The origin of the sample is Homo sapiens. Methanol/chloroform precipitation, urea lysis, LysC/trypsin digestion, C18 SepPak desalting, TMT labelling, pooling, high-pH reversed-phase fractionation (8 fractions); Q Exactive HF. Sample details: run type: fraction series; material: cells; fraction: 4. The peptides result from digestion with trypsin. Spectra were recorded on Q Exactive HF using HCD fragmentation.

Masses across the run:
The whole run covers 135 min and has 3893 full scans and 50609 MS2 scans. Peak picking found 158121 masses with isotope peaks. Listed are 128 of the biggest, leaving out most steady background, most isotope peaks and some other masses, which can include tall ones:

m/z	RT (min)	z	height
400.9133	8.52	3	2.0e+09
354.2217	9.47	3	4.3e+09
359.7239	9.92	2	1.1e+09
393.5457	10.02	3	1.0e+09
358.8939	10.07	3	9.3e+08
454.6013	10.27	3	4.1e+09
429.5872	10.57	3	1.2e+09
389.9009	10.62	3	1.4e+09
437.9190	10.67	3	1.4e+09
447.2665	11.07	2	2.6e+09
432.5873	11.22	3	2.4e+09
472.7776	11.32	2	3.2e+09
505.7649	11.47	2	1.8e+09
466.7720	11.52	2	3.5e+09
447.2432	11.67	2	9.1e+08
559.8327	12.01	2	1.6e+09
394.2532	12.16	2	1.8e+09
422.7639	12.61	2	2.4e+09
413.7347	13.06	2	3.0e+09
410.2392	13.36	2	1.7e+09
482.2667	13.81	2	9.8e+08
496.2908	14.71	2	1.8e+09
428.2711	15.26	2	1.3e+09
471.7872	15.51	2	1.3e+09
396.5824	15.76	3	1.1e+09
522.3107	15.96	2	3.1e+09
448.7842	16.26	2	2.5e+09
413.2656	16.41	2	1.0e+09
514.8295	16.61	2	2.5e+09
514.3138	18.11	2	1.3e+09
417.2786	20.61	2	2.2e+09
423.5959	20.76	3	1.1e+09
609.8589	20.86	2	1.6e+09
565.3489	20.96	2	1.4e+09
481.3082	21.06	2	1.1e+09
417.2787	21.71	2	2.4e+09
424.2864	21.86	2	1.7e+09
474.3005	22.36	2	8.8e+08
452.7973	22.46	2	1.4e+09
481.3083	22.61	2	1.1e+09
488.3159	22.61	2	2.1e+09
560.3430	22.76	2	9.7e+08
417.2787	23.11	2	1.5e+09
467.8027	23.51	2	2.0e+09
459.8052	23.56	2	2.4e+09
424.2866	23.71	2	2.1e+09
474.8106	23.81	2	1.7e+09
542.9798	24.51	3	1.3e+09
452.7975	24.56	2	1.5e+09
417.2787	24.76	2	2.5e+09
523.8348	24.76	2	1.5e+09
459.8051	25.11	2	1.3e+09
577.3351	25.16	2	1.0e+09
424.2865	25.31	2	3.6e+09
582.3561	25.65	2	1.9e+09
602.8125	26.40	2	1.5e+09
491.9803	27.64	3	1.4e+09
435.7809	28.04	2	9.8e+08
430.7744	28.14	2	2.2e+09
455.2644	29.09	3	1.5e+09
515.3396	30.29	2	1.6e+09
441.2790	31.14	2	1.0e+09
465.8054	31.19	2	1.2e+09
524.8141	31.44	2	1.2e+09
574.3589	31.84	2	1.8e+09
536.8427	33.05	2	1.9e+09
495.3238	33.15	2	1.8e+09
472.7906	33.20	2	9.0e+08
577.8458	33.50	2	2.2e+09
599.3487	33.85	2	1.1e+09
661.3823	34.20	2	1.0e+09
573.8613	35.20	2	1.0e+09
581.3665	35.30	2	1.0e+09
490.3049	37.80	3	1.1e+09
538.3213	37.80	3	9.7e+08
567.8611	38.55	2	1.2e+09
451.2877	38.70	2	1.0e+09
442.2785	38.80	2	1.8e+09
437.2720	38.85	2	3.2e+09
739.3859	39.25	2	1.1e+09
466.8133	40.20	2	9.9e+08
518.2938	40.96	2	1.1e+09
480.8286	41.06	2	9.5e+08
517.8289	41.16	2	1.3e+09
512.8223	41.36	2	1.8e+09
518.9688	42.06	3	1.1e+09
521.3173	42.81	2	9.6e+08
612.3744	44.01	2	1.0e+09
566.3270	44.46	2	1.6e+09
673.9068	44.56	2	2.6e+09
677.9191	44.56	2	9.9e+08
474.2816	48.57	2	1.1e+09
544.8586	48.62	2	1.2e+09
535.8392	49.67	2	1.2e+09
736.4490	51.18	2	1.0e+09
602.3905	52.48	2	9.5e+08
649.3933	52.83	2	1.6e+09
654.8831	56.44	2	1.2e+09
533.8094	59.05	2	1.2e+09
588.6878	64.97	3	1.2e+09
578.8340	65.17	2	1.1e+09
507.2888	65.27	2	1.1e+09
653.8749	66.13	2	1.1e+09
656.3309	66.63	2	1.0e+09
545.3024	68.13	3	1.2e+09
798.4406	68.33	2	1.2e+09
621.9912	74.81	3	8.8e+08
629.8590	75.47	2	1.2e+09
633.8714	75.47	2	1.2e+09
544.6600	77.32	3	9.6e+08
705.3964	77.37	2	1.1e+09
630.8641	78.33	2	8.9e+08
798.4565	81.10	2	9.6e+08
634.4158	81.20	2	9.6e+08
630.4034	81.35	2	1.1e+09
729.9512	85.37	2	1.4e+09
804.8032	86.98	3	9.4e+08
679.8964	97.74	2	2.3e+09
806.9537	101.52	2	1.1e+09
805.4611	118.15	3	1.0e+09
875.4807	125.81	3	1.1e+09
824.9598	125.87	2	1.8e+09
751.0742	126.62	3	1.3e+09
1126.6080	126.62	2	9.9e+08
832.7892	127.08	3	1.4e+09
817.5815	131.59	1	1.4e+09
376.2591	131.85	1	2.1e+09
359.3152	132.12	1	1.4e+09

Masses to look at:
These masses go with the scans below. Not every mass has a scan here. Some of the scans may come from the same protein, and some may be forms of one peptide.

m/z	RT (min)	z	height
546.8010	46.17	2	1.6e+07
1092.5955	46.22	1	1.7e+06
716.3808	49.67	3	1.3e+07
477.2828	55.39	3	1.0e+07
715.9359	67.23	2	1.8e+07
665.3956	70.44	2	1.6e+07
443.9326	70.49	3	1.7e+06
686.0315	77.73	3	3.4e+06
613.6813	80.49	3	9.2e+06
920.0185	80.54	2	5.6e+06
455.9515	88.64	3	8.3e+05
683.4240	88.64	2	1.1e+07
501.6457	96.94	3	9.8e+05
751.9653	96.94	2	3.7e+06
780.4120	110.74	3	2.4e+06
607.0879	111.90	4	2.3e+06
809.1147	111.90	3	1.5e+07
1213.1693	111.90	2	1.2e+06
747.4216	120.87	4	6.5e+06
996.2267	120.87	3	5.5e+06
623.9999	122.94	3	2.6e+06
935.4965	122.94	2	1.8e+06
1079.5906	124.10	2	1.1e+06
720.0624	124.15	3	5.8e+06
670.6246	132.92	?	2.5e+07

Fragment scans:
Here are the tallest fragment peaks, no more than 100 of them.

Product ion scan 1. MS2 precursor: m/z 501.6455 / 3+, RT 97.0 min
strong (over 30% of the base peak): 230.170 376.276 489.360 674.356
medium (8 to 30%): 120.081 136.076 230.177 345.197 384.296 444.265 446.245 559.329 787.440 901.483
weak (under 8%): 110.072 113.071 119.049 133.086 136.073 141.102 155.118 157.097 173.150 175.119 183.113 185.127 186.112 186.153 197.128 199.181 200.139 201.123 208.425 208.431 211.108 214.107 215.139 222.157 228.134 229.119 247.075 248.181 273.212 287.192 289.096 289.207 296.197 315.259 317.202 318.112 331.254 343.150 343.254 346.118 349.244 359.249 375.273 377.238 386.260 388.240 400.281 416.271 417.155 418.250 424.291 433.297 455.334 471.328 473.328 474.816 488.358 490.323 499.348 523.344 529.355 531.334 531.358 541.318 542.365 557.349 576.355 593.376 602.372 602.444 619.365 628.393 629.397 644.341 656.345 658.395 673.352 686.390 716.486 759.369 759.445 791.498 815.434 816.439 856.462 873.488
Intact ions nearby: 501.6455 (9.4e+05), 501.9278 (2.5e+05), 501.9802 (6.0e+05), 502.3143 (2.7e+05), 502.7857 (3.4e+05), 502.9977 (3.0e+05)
Proposed sequence: [TMT6plex]-SEIDLNLIK[TMT6plex]
Confidence: 0.99
Close rivals: -
Source protein: Annexin A8 (ANXA8, P13928) (or a close relative)
Fragment assignments: 200.14 = internal-LN-CO, 201.12 = internal-ID-CO, 228.13 = internal-LN, 229.12 = internal-ID, 230.17 = tag ion, 289.21 = a1, 317.20 = b1, 359.25 = y1-NH3, 376.28 = y1, 418.25 = a2, 446.25 = b2, 489.36 = y2, 531.33 = a3, 541.32 = b3-H2O, 559.33 = b3, 602.44 = y3, 656.35 = b4-H2O, 674.36 = b4, 716.49 = y4, 759.45 = a5, 787.44 = b5, 873.49 = a6, 901.48 = b6

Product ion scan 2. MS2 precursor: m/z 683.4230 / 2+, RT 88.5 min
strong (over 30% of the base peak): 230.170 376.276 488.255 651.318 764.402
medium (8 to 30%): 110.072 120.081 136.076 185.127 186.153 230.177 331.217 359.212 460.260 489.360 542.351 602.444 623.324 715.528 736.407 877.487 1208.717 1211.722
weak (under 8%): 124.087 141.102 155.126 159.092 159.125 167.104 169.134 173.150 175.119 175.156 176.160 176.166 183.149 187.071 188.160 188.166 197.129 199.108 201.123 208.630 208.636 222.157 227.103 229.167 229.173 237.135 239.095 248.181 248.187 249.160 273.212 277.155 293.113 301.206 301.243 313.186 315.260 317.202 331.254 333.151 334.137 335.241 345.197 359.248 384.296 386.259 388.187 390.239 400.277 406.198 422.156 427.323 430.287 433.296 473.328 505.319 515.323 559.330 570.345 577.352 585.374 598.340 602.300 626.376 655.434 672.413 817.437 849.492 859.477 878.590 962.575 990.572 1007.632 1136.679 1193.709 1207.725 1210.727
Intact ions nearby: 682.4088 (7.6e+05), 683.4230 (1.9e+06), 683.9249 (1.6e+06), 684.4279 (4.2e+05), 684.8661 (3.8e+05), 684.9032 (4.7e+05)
Proposed sequence: [TMT6plex]-EEYLLLK[TMT6plex]
Confidence: 0.99
Close rivals: -
Source protein: Ras GTPase-activating-like protein IQGAP2 (IQGAP2, Q13576)
Fragment assignments: 136.08 = imm(Y), 230.17 = tag ion, 249.16 = internal-YL-CO, 277.16 = internal-YL, 293.11 = internal-EY, 331.22 = a1, 359.21 = b1, 359.25 = y1-NH3, 376.28 = y1, 388.19 = internal-EYL-H2O, 390.24 = internal-YLL, 406.20 = internal-EYL, 460.26 = a2, 488.26 = b2, 489.36 = y2, 602.44 = y3, 623.32 = a3, 651.32 = b3, 715.53 = y4, 736.41 = a4, 764.40 = b4, 849.49 = a5, 859.48 = b5-H2O, 877.49 = b5, 878.59 = y5, 962.58 = a6, 990.57 = b6, 1007.63 = y6

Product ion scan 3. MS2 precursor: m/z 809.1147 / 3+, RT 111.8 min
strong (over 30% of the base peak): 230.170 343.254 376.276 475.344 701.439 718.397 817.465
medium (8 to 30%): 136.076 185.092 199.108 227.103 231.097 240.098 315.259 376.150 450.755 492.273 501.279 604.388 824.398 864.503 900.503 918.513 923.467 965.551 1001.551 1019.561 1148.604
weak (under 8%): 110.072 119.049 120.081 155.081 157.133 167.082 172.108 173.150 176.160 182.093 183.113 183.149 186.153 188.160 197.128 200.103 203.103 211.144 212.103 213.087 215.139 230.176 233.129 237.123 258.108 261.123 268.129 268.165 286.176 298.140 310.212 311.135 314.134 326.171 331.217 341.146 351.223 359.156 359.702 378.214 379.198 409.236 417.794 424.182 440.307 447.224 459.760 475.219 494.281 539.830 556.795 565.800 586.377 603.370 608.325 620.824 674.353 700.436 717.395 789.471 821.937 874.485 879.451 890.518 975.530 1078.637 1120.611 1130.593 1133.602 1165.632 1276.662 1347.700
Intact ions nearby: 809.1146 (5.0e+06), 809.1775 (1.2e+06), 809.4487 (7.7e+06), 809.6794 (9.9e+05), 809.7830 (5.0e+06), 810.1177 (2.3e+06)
Proposed sequence: [TMT6plex]-LPYDVTTEQALTYPEVK[TMT6plex]
Confidence: 0.99
Close rivals: -
Source protein: Ras GTPase-activating-like protein IQGAP2 (IQGAP2, Q13576)
Fragment assignments: 136.08 = imm(Y), 172.11 = internal-QA-CO, 185.09 = internal-TT-H2O, 197.13 = internal-LT-H2O, 199.11 = internal-PE-CO, 200.10 = internal-QA, 203.10 = internal-TT, 213.09 = internal-TE-H2O, 215.14 = internal-LT, 227.10 = internal-PE, 230.17 = tag ion, 231.10 = internal-TE, 233.13 = internal-PY-CO, 240.10 = internal-EQ-H2O, 258.11 = internal-EQ, 261.12 = internal-PY, 268.17 = internal-ALT-H2O, 286.18 = internal-ALT, 315.26 = a1, 326.17 = internal-PEV, 341.15 = internal-TEQ-H2O, 343.25 = b1, 351.22 = y4^2, 359.16 = internal-TEQ, 376.15 = internal-PYD, 376.28 = y1, 440.31 = b2, 475.22 = internal-PYDV, 475.34 = y2, 586.38 = y3-H2O, 603.37 = b3, 604.39 = y3, 608.33 = y14^3, 701.44 = y4, 718.40 = b4, 789.47 = a5, 817.47 = b5, 864.50 = y5, 890.52 = a6, 900.50 = b6-H2O, 918.51 = b6, 965.55 = y6, 1001.55 = b7-H2O, 1019.56 = b7, 1078.64 = y7, 1120.61 = a8, 1130.59 = b8-H2O, 1148.60 = b8, 1276.66 = b9, 1347.70 = b10

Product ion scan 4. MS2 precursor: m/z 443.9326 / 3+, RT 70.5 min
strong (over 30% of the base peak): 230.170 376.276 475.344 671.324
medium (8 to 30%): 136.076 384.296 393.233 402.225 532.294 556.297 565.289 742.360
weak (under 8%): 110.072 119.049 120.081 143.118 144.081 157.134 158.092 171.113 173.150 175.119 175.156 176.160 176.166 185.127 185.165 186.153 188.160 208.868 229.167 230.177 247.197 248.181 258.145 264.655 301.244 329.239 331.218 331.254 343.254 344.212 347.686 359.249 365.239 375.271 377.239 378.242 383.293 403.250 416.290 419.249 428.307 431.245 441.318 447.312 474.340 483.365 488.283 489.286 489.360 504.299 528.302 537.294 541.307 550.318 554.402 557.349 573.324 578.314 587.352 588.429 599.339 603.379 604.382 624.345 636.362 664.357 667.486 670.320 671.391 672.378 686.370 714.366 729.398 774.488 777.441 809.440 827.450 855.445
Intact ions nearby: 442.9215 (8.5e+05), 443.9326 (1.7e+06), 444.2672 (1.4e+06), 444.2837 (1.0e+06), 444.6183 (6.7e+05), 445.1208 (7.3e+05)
Proposed sequence: [TMT6plex]-YYDALVK[TMT6plex]
Confidence: 0.99
Close rivals: -
Source protein: Ras GTPase-activating-like protein IQGAP2 (IQGAP2, Q13576)
Fragment assignments: 136.08 = imm(Y), 157.13 = internal-AL-CO, 185.13 = internal-AL, 230.17 = tag ion, 359.25 = y1-NH3, 365.24 = a1, 376.28 = y1, 393.23 = b1, 475.34 = y2, 528.30 = a2, 556.30 = b2, 588.43 = y3, 671.32 = b3, 714.37 = a4, 742.36 = b4, 774.49 = y5, 827.45 = a5, 855.45 = b5

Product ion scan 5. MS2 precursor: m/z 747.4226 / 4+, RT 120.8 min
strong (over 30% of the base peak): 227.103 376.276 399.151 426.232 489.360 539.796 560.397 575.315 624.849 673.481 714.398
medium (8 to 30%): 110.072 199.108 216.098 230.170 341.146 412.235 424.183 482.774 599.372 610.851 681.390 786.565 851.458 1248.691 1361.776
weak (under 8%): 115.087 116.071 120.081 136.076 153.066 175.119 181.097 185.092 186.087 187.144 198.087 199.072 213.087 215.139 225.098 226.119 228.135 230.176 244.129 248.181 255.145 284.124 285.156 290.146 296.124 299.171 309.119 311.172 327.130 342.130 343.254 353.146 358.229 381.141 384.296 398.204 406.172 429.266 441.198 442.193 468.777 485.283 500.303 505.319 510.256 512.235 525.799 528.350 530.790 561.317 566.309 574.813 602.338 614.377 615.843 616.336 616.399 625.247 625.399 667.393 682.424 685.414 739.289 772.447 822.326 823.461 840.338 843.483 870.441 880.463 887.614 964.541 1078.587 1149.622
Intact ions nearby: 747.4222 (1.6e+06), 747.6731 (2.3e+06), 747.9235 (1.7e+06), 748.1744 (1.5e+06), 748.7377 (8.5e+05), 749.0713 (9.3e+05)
Proposed sequence: [TMT6plex]-QAAVDHINAVIPEGDPENTLLALK[TMT6plex]
Confidence: 0.99
Close rivals: -
Source protein: Ras GTPase-activating-like protein IQGAP2 (IQGAP2, Q13576)
Fragment assignments: 110.07 = imm(H), 185.09 = internal-DP-CO, 186.09 = internal-NA, 187.14 = internal-TL-CO, 198.09 = internal-NT-H2O, 199.11 = internal-PE-CO, 213.09 = internal-DP, 215.14 = internal-TL, 216.10 = internal-NT, 227.10 = internal-PE, 228.14 = internal-IN, 230.17 = tag ion, 284.12 = internal-PEG, 285.16 = internal-NAV, 299.17 = internal-INA, 341.15 = internal-PEN, 342.13 = internal-DPE, 358.23 = b1, 376.28 = y1, 399.15 = internal-PEGD, 412.24 = b2-NH3, 426.23 = b6^2, 429.27 = b2, 442.19 = internal-PENT, 482.77 = b7^2, 489.36 = y2, 500.30 = b3, 530.79 = b8-H2O^2, 539.80 = b8^2, 560.40 = y3, 566.31 = b9-H2O^2, 575.32 = b9^2, 599.37 = b4, 614.38 = y9^2, 615.84 = b10-H2O^2, 616.34 = b10-NH3^2, 624.85 = b10^2, 625.25 = internal-PEGDPE, 673.48 = y4, 681.39 = b11^2, 714.40 = b5, 786.57 = y5, 823.46 = a6, 851.46 = b6, 880.46 = b15^2, 887.61 = y6, 964.54 = b7, 1078.59 = b8, 1149.62 = b9, 1248.69 = b10, 1361.78 = b11

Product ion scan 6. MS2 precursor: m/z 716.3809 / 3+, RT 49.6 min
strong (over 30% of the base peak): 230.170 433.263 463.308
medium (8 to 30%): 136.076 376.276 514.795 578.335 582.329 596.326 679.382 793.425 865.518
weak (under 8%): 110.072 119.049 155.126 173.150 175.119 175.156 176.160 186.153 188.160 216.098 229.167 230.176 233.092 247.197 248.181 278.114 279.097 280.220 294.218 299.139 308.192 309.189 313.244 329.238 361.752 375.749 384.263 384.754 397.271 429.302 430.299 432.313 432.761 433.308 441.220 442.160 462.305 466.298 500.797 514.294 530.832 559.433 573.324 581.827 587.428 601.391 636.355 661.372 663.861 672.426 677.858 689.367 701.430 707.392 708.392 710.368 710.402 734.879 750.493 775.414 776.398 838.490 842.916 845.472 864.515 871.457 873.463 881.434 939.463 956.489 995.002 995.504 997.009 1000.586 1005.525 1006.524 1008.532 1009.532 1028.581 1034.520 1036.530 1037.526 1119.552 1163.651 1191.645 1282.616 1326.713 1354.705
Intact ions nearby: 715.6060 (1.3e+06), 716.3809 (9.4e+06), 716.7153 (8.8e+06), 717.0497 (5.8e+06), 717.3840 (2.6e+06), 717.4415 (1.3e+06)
Proposed sequence: [TMT6plex]-K[TMT6plex]YDYYYNTDSK[TMT6plex]
Confidence: 0.99
Close rivals: -
Source protein: Ras GTPase-activating-like protein IQGAP2 (IQGAP2, Q13576)
Fragment assignments: 136.08 = imm(Y), 216.10 = internal-NT, 230.17 = tag ion, 278.11 = internal-YN, 279.10 = internal-YD, 294.22 = b1^2, 375.75 = b2^2, 376.28 = y1, 433.26 = b3^2, 442.16 = internal-YDY, 463.31 = y2, 514.80 = b4^2, 559.43 = a1, 578.34 = y3, 587.43 = b1, 596.33 = b5^2, 661.37 = y4-H2O, 677.86 = b6^2, 679.38 = y4, 734.88 = b7^2, 750.49 = b2, 775.41 = y5-H2O, 776.40 = y5-NH3, 793.43 = y5, 842.92 = b9^2, 865.52 = b3, 939.46 = y6-NH3, 956.49 = y6, 1000.59 = a4, 1028.58 = b4, 1119.55 = y7, 1163.65 = a5, 1191.65 = b5, 1282.62 = y8, 1326.71 = a6, 1354.71 = b6

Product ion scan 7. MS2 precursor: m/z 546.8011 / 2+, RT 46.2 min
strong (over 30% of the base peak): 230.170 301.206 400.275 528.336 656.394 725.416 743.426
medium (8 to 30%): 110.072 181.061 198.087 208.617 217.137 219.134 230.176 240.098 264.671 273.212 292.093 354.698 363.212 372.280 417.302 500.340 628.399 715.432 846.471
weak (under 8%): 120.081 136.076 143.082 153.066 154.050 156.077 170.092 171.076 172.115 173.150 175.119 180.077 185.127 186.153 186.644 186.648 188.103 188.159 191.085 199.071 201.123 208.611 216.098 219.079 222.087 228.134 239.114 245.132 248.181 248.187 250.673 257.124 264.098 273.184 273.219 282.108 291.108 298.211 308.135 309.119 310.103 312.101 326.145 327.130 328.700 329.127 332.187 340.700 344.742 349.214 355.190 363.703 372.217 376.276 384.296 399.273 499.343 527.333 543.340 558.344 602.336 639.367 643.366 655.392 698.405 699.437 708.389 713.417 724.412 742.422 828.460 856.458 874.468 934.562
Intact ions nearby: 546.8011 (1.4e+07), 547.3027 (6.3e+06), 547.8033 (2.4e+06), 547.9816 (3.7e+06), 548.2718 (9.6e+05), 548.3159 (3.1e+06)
Proposed sequence: [TMT6plex]-AVQQSMLS
Confidence: 0.98
Close rivals: -
Source protein: Tax1-binding protein 3 (TAX1BP3, O14907)
Fragment assignments: 188.10 = internal-QS-CO, 191.09 = internal-SM-CO, 198.09 = internal-QS-H2O, 201.12 = y2-H2O, 216.10 = internal-QS, 217.14 = internal-ML-CO, 219.08 = internal-SM, 219.13 = y2, 228.13 = internal-VQ, 230.17 = tag ion, 245.13 = internal-ML, 257.12 = internal-QQ, 273.21 = a1, 301.21 = b1, 372.28 = a2, 400.28 = b2, 500.34 = a3, 528.34 = b3, 628.40 = a4, 639.37 = b4-NH3, 656.39 = b4, 715.43 = a5, 725.42 = b5-H2O, 743.43 = b5, 846.47 = a6, 856.46 = b6-H2O, 874.47 = b6

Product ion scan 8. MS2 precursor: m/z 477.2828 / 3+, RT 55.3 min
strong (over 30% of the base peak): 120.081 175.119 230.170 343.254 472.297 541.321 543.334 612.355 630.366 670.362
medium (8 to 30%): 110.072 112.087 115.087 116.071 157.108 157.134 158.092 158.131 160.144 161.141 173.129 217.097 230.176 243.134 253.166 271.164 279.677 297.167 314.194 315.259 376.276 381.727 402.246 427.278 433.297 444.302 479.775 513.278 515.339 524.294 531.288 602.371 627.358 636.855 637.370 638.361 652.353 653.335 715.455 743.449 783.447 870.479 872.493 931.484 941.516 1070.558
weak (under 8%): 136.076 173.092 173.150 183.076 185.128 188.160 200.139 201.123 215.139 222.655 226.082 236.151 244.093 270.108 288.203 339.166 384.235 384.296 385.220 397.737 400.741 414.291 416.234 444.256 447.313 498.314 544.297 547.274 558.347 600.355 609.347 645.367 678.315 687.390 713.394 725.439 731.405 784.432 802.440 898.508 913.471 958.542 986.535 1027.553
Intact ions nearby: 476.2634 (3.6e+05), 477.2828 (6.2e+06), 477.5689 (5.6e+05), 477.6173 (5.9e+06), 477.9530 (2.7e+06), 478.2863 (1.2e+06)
Proposed sequence: [TMT6plex]-LEASIENLRR
Confidence: 0.99
Close rivals: -
Source protein: Ras GTPase-activating-like protein IQGAP2 (IQGAP2, Q13576)
Fragment assignments: 112.09 = imm(R-NH3), 157.11 = y1-H2O, 158.09 = y1-NH3, 173.13 = internal-SI-CO, 175.12 = y1, 201.12 = internal-SI, 215.14 = internal-IE-CO, 222.66 = y3^2, 226.08 = internal-EN-H2O, 230.17 = tag ion, 243.13 = internal-IE, 244.09 = internal-EN, 271.16 = y4-NH3^2, 279.68 = y4^2, 314.19 = y2-NH3, 315.26 = a1, 343.25 = b1, 384.24 = internal-NLR, 400.74 = y6^2, 427.28 = y3-NH3, 444.26 = y7^2, 444.30 = y3, 472.30 = b2, 479.78 = y8^2, 513.28 = internal-ENLR, 515.34 = a3, 541.32 = y4-NH3, 543.33 = b3, 544.30 = y9^2, 558.35 = y4, 602.37 = a4, 612.36 = b4-H2O, 630.37 = b4, 670.36 = y5-NH3, 687.39 = y5, 715.46 = a5, 725.44 = b5-H2O, 743.45 = b5, 783.45 = y6-NH3, 870.48 = y7-NH3, 872.49 = b6, 941.52 = y8-NH3, 958.54 = y8, 986.54 = b7, 1070.56 = y9-NH3

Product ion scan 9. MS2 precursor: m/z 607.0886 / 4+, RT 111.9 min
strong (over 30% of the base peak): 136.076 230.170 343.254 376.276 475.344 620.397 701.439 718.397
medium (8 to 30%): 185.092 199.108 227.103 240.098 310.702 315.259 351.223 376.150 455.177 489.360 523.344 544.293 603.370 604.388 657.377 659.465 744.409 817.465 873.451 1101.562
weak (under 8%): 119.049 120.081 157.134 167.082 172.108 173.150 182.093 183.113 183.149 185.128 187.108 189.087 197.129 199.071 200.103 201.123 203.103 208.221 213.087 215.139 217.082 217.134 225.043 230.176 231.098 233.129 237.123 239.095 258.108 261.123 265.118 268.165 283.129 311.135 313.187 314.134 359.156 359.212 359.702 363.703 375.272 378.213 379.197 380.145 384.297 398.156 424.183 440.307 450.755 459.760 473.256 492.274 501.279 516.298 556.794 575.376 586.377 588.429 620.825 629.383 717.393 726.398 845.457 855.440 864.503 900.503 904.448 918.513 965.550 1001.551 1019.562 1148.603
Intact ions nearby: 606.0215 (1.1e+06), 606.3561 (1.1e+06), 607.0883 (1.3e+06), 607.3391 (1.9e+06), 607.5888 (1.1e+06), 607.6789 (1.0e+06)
The same neutral mass as scan 3, in a different charge state and at about the same time. Shared peaks include scan 3's b8, y1, y2, y3, y4, y4^2, y5 and y6.
Proposed sequence: [TMT6plex]-LPYDVTTEQALTYPEVK[TMT6plex]
Confidence: 0.99
Close rivals: -
Source protein: Ras GTPase-activating-like protein IQGAP2 (IQGAP2, Q13576)
Fragment assignments: 136.08 = imm(Y), 157.13 = internal-AL-CO, 172.11 = internal-QA-CO, 183.11 = internal-VT-H2O, 185.09 = internal-TT-H2O, 185.13 = internal-AL, 197.13 = internal-LT-H2O, 199.11 = internal-PE-CO, 200.10 = internal-QA, 201.12 = internal-VT, 203.10 = internal-TT, 213.09 = internal-TE-H2O, 215.14 = internal-LT, 227.10 = internal-PE, 230.17 = tag ion, 231.10 = internal-TE, 233.13 = internal-PY-CO, 237.12 = internal-TY-CO, 240.10 = internal-EQ-H2O, 258.11 = internal-EQ, 261.12 = internal-PY, 265.12 = internal-TY, 313.19 = internal-QAL, 315.26 = a1, 343.25 = b1, 351.22 = y4^2, 359.16 = internal-TEQ, 376.15 = internal-PYD, 376.28 = y1, 440.31 = b2, 475.34 = y2, 575.38 = a3, 586.38 = y3-H2O, 603.37 = b3, 604.39 = y3, 701.44 = y4, 718.40 = b4, 817.47 = b5, 864.50 = y5, 900.50 = b6-H2O, 918.51 = b6, 965.55 = y6, 1001.55 = b7-H2O, 1019.56 = b7, 1148.60 = b8

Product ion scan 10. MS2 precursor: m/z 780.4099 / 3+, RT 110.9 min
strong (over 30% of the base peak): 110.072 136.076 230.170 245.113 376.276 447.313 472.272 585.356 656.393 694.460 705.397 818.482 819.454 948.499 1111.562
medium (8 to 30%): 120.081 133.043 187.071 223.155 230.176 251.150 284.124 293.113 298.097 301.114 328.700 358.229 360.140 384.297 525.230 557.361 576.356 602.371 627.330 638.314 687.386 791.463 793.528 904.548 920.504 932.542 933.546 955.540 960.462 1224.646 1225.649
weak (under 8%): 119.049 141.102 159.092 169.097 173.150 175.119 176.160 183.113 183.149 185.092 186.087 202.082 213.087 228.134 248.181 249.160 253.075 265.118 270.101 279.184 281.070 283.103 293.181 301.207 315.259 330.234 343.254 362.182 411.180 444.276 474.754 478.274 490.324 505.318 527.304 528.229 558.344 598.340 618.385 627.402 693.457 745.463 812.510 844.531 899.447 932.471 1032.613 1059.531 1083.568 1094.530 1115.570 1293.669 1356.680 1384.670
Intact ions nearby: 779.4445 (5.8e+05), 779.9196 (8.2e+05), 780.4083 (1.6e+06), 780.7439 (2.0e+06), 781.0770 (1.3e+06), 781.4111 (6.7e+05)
Proposed sequence: [TMT6plex]-QNIAYEYLC[Carbamidomethyl]HLEEAK[TMT6plex]
Confidence: 0.99
Close rivals: -
Source protein: Ras GTPase-activating-like protein IQGAP2 (IQGAP2, Q13576)
Fragment assignments: 110.07 = imm(H), 133.04 = imm(C(cam)), 136.08 = imm(Y), 223.16 = internal-HL-CO, 228.13 = internal-NI, 230.17 = tag ion, 251.15 = internal-HL, 265.12 = internal-YE-CO, 270.10 = internal-C[Carbamidomethyl]H-CO, 293.11 = internal-YE, 298.10 = internal-C[Carbamidomethyl]H, 330.23 = a1, 358.23 = b1, 376.28 = y1, 411.18 = internal-LC[Carbamidomethyl]H, 444.28 = a2, 447.31 = y2, 472.27 = b2, 478.27 = y6^2, 557.36 = a3, 558.34 = y3-H2O, 576.36 = y3, 585.36 = b3, 656.39 = b4, 687.39 = y4-H2O, 705.40 = y4, 791.46 = a5, 818.48 = y5, 819.45 = b5, 920.50 = a6, 948.50 = b6, 955.54 = y6, 1083.57 = a7, 1094.53 = b7-NH3, 1111.56 = b7, 1115.57 = y7, 1224.65 = b8, 1225.65 = b8 iso1, 1356.68 = a9, 1384.67 = b9

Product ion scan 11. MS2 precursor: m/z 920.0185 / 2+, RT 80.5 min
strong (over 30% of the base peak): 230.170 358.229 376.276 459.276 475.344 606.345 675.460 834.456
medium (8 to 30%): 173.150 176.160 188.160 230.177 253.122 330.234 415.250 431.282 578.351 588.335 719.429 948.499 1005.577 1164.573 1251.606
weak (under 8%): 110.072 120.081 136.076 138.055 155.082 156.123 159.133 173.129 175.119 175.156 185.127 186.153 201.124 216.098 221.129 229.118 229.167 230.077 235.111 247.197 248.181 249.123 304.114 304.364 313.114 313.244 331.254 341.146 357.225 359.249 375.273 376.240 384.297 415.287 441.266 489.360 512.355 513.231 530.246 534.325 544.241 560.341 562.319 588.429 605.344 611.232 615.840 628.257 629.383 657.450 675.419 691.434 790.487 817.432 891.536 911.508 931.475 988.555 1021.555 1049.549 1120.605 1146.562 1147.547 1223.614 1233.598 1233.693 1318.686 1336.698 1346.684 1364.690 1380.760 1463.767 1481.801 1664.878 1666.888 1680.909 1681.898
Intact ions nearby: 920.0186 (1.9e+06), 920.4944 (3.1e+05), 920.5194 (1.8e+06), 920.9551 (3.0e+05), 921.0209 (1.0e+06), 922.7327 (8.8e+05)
Proposed sequence: [TMT6plex]-QTFIDNTDSIVK[TMT6plex]
Confidence: 0.99
Close rivals: -
Source protein: Ras GTPase-activating-like protein IQGAP2 (IQGAP2, Q13576)
Fragment assignments: 120.08 = imm(F), 173.13 = internal-SI-CO, 201.12 = internal-SI, 216.10 = internal-NT, 221.13 = internal-TF-CO, 229.12 = internal-ID, 230.08 = internal-DN, 230.17 = tag ion, 249.12 = internal-TF, 304.11 = internal-TDS, 330.23 = a1, 358.23 = b1, 359.25 = y1-NH3, 376.28 = y1, 431.28 = a2, 441.27 = b2-H2O, 459.28 = b2, 475.34 = y2, 578.35 = a3, 588.34 = b3-H2O, 588.43 = y3, 606.35 = b3, 657.45 = y4-H2O, 675.46 = y4, 691.43 = a4, 719.43 = b4, 790.49 = y5, 817.43 = b5-NH3, 834.46 = b5, 891.54 = y6, 911.51 = prec-NH3^2, 931.48 = b6-NH3, 948.50 = b6, 988.56 = y7-NH3, 1005.58 = y7, 1021.56 = a7, 1049.55 = b7, 1120.61 = y8, 1146.56 = b8-H2O, 1147.55 = b8-NH3, 1164.57 = b8, 1223.61 = a9, 1233.60 = b9-H2O, 1233.69 = y9, 1251.61 = b9, 1336.70 = a10, 1346.68 = b10-H2O, 1364.69 = b10, 1380.76 = y10, 1463.77 = b11, 1481.80 = y11

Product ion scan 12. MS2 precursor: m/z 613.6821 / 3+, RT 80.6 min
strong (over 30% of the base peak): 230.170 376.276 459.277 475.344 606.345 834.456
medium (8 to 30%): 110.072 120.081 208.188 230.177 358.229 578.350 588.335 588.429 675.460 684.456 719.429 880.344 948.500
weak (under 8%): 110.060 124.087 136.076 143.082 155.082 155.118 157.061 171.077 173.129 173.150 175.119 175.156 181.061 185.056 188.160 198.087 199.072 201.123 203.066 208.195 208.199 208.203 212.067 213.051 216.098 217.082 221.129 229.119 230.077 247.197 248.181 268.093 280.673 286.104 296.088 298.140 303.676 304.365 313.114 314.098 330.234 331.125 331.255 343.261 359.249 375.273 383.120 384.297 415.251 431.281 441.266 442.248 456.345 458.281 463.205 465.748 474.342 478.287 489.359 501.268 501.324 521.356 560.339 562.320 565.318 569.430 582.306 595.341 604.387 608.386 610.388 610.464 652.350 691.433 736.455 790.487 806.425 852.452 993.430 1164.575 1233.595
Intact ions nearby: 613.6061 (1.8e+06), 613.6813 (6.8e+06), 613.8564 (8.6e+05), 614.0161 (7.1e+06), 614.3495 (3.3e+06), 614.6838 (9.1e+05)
The same neutral mass as scan 11, at another charge and at about the same time. Recurring here: scan 11's b5, b6, b8, y1, y2, y3, y4 and y5.
Proposed sequence: [TMT6plex]-QTFIDNTDSIVK[TMT6plex]
Confidence: 0.99
Close rivals: -
Source protein: Ras GTPase-activating-like protein IQGAP2 (IQGAP2, Q13576)
Fragment assignments: 120.08 = imm(F), 173.13 = internal-SI-CO, 185.06 = internal-DS-H2O, 198.09 = internal-NT-H2O, 199.07 = internal-TD-H2O, 201.12 = internal-SI, 203.07 = internal-DS, 216.10 = internal-NT, 217.08 = internal-TD, 229.12 = internal-ID, 230.08 = internal-DN, 230.17 = tag ion, 313.11 = internal-DNT-H2O, 330.23 = a1, 331.13 = internal-DNT, 358.23 = b1, 359.25 = y1-NH3, 376.28 = y1, 431.28 = a2, 441.27 = b2-H2O, 442.25 = b2-NH3, 459.28 = b2, 475.34 = y2, 578.35 = a3, 588.34 = b3-H2O, 588.43 = y3, 606.35 = b3, 675.46 = y4, 691.43 = a4, 719.43 = b4, 790.49 = y5, 834.46 = b5, 948.50 = b6, 1164.58 = b8, 1233.60 = b9-H2O

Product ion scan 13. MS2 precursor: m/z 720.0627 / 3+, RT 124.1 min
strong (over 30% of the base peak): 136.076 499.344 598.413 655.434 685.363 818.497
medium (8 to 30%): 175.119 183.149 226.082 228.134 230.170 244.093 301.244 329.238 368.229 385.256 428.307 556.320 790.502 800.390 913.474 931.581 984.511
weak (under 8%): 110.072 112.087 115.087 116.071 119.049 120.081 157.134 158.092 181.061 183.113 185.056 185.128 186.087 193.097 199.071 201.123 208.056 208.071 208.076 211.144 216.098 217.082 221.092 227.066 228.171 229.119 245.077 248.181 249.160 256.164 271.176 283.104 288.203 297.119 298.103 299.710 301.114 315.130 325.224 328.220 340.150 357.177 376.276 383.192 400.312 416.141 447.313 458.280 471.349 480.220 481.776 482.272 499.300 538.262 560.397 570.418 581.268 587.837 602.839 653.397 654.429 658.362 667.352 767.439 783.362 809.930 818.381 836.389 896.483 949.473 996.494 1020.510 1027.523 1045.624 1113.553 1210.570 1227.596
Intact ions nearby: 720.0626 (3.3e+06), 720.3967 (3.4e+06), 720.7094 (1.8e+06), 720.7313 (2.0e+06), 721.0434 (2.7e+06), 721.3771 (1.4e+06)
Proposed sequence: [TMT6plex]-VVAVGYINEAIDEGNPLR
Confidence: 0.99
Close rivals: -
Source protein: Ras GTPase-activating-like protein IQGAP2 (IQGAP2, Q13576)
Fragment assignments: 112.09 = imm(R-NH3), 136.08 = imm(Y), 157.13 = internal-AI-CO, 158.09 = y1-NH3, 175.12 = y1, 183.15 = internal-PL-CO, 185.13 = internal-AI, 193.10 = internal-GY-CO, 201.12 = internal-ID-CO, 211.14 = internal-PL, 216.10 = internal-NE-CO, 217.08 = internal-DE-CO, 221.09 = internal-GY, 226.08 = internal-NE-H2O, 227.07 = internal-DE-H2O, 228.13 = internal-IN, 229.12 = internal-ID, 230.17 = tag ion, 244.09 = internal-NE, 245.08 = internal-DE, 271.18 = y2-NH3, 283.10 = internal-EGN-H2O, 288.20 = y2, 297.12 = internal-NEA-H2O, 301.11 = internal-EGN, 301.24 = a1, 315.13 = internal-NEA, 329.24 = b1, 357.18 = internal-INE, 368.23 = y3-NH3, 385.26 = y3, 400.31 = a2, 416.14 = internal-DEGN, 428.31 = b2, 471.35 = a3, 482.27 = y4-NH3, 499.30 = y4, 499.34 = b3, 556.32 = y5, 570.42 = a4, 598.41 = b4, 655.43 = b5, 667.35 = y6-H2O, 685.36 = y6, 783.36 = y7-NH3, 790.50 = a6, 800.39 = y7, 818.50 = b6, 913.47 = y8, 931.58 = b7, 984.51 = y9, 1045.62 = b8, 1113.55 = y10, 1210.57 = y11-NH3, 1227.60 = y11

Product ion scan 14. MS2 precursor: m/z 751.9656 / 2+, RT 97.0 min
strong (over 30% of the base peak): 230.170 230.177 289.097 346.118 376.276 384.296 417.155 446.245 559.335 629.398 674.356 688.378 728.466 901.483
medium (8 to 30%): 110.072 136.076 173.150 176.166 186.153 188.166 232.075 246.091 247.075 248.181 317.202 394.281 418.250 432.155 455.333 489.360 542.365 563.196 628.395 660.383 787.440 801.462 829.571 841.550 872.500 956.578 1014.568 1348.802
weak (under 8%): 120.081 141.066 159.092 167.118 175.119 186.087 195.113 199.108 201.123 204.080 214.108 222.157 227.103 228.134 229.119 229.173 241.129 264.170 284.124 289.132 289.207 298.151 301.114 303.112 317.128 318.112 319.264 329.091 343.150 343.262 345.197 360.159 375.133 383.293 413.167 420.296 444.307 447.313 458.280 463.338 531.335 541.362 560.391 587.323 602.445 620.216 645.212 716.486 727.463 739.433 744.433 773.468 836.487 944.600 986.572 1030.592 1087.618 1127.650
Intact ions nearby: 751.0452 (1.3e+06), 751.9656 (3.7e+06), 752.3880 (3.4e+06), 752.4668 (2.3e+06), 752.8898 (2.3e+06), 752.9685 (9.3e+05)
The same neutral mass as scan 1, in a different charge state and at about the same time. Recurring here: that scan's b3, b4, b5, b6, y1, y2, y3 and y4.
Proposed sequence: [TMT6plex]-SEIDLNLIK[TMT6plex]
Confidence: 0.99
Close rivals: -
Source protein: Annexin A8 (ANXA8, P13928) (or a close relative)
Fragment assignments: 230.17 = tag ion, 289.21 = a1, 317.20 = b1, 376.28 = y1, 418.25 = a2, 446.25 = b2, 489.36 = y2, 531.34 = a3, 559.34 = b3, 602.45 = y3, 674.36 = b4, 716.49 = y4, 787.44 = b5, 829.57 = y5, 901.48 = b6, 944.60 = y6, 986.57 = a7, 1014.57 = b7, 1127.65 = b8

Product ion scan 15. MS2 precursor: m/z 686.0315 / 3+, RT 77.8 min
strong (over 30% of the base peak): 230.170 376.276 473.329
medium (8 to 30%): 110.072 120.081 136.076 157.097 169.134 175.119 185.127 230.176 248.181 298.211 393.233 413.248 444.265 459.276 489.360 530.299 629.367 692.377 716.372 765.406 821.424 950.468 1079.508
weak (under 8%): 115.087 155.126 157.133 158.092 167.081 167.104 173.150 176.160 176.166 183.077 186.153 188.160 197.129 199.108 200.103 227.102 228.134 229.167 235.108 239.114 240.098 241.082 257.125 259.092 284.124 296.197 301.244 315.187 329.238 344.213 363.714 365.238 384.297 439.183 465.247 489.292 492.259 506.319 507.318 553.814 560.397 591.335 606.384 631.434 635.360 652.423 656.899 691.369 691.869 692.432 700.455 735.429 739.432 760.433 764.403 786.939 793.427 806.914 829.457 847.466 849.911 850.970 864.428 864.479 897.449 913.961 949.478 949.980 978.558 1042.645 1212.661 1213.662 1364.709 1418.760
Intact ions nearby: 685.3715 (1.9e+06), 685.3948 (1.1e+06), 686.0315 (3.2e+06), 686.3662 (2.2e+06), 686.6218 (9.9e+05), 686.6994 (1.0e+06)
Proposed sequence: [TMT6plex]-VDFTEEEISNMRK[TMT6plex]
Confidence: 0.98
Close rivals: -
Source protein: Ras GTPase-activating-like protein IQGAP2 (IQGAP2, Q13576)
Fragment assignments: 120.08 = imm(F), 230.17 = tag ion, 301.24 = a1, 329.24 = b1, 376.28 = y1, 444.27 = b2, 489.29 = y6^2, 553.81 = y7^2, 591.34 = b3, 692.38 = b4, 760.43 = y4-NH3, 793.43 = a5, 806.91 = y11^2, 821.42 = b5, 847.47 = y5-NH3, 864.43 = y12^2, 950.47 = b6, 1079.51 = b7, 1364.71 = y9

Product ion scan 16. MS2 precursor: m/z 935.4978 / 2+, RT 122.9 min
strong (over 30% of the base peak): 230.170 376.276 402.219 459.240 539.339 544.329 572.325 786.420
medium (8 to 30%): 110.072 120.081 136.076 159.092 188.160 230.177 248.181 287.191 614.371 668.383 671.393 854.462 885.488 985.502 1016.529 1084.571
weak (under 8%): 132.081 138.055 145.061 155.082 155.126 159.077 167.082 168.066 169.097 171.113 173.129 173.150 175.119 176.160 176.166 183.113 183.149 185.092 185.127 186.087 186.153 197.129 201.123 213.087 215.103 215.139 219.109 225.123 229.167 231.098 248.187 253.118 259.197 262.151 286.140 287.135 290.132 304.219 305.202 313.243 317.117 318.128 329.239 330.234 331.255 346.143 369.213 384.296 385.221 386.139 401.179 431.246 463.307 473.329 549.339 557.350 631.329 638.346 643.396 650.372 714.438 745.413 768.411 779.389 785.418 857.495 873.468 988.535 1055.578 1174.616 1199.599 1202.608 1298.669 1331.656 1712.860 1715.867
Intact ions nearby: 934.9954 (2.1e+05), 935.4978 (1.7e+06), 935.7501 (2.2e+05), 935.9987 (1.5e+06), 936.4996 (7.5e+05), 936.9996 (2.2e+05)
Proposed sequence: [TMT6plex]-GDGLVDVMWEYK[TMT6plex]
Confidence: 0.99
Close rivals: -
Source protein: CD2 antigen cytoplasmic tail-binding protein 2 (CD2BP2, O95400)
Fragment assignments: 136.08 = imm(Y), 159.09 = imm(W), 171.11 = internal-GL, 215.10 = internal-VD, 230.17 = tag ion, 259.20 = a1, 286.14 = internal-DGL, 287.19 = b1, 290.13 = internal-MW-CO, 318.13 = internal-MW, 346.14 = internal-DVM, 376.28 = y1, 402.22 = b2, 431.25 = a3, 459.24 = b3, 539.34 = y2, 544.33 = a4, 572.33 = b4, 643.40 = a5, 650.37 = y3-H2O, 668.38 = y3, 671.39 = b5, 768.41 = b6-H2O, 786.42 = b6, 854.46 = y4, 857.50 = a7, 885.49 = b7, 985.50 = y5, 988.54 = a8, 1016.53 = b8, 1084.57 = y6, 1174.62 = a9, 1199.60 = y7, 1202.61 = b9, 1298.67 = y8, 1331.66 = b10

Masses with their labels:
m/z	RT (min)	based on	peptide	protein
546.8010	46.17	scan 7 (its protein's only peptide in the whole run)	[TMT6plex]-AVQQSMLS	TAX1BP3 (rests on one peptide)
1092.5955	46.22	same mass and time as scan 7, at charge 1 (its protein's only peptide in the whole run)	[TMT6plex]-AVQQSMLS	TAX1BP3 (rests on one peptide)
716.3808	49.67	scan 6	[TMT6plex]-K[TMT6plex]YDYYYNTDSK[TMT6plex]	IQGAP2
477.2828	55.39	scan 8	[TMT6plex]-LEASIENLRR	IQGAP2
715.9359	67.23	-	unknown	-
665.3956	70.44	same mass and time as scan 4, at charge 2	[TMT6plex]-YYDALVK[TMT6plex]	IQGAP2
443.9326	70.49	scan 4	[TMT6plex]-YYDALVK[TMT6plex]	IQGAP2
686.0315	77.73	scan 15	[TMT6plex]-VDFTEEEISNMRK[TMT6plex]	IQGAP2
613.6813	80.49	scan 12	[TMT6plex]-QTFIDNTDSIVK[TMT6plex]	IQGAP2
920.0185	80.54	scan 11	[TMT6plex]-QTFIDNTDSIVK[TMT6plex]	IQGAP2
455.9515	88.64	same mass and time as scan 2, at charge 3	[TMT6plex]-EEYLLLK[TMT6plex]	IQGAP2
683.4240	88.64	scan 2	[TMT6plex]-EEYLLLK[TMT6plex]	IQGAP2
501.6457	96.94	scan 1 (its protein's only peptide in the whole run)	[TMT6plex]-SEIDLNLIK[TMT6plex]	ANXA8 (or a close relative) (rests on one peptide)
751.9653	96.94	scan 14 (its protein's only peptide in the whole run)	[TMT6plex]-SEIDLNLIK[TMT6plex]	ANXA8 (or a close relative) (rests on one peptide)
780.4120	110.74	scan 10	[TMT6plex]-QNIAYEYLC[Carbamidomethyl]HLEEAK[TMT6plex]	IQGAP2
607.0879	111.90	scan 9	[TMT6plex]-LPYDVTTEQALTYPEVK[TMT6plex]	IQGAP2
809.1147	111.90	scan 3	[TMT6plex]-LPYDVTTEQALTYPEVK[TMT6plex]	IQGAP2
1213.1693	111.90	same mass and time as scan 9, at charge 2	[TMT6plex]-LPYDVTTEQALTYPEVK[TMT6plex]	IQGAP2
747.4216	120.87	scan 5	[TMT6plex]-QAAVDHINAVIPEGDPENTLLALK[TMT6plex]	IQGAP2
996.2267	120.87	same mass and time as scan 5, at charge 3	[TMT6plex]-QAAVDHINAVIPEGDPENTLLALK[TMT6plex]	IQGAP2
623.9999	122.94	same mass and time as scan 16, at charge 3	[TMT6plex]-GDGLVDVMWEYK[TMT6plex]	CD2BP2
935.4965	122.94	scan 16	[TMT6plex]-GDGLVDVMWEYK[TMT6plex]	CD2BP2
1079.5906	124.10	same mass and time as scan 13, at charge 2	[TMT6plex]-VVAVGYINEAIDEGNPLR	IQGAP2
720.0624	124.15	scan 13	[TMT6plex]-VVAVGYINEAIDEGNPLR	IQGAP2
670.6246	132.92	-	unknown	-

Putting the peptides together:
- Scans 2, 3, 4, 5, 6, 8, 9, 10, 11, 12, 13 and 15: 10 peptides of Ras GTPase-activating-like protein IQGAP2 (IQGAP2, Q13576). These scans cover residues 34-48, 172-184, 304-327, 454-471, 579-585, 608-618, 715-726, 931-937, 1025-1041 and 1044-1053 of its 1575 residues.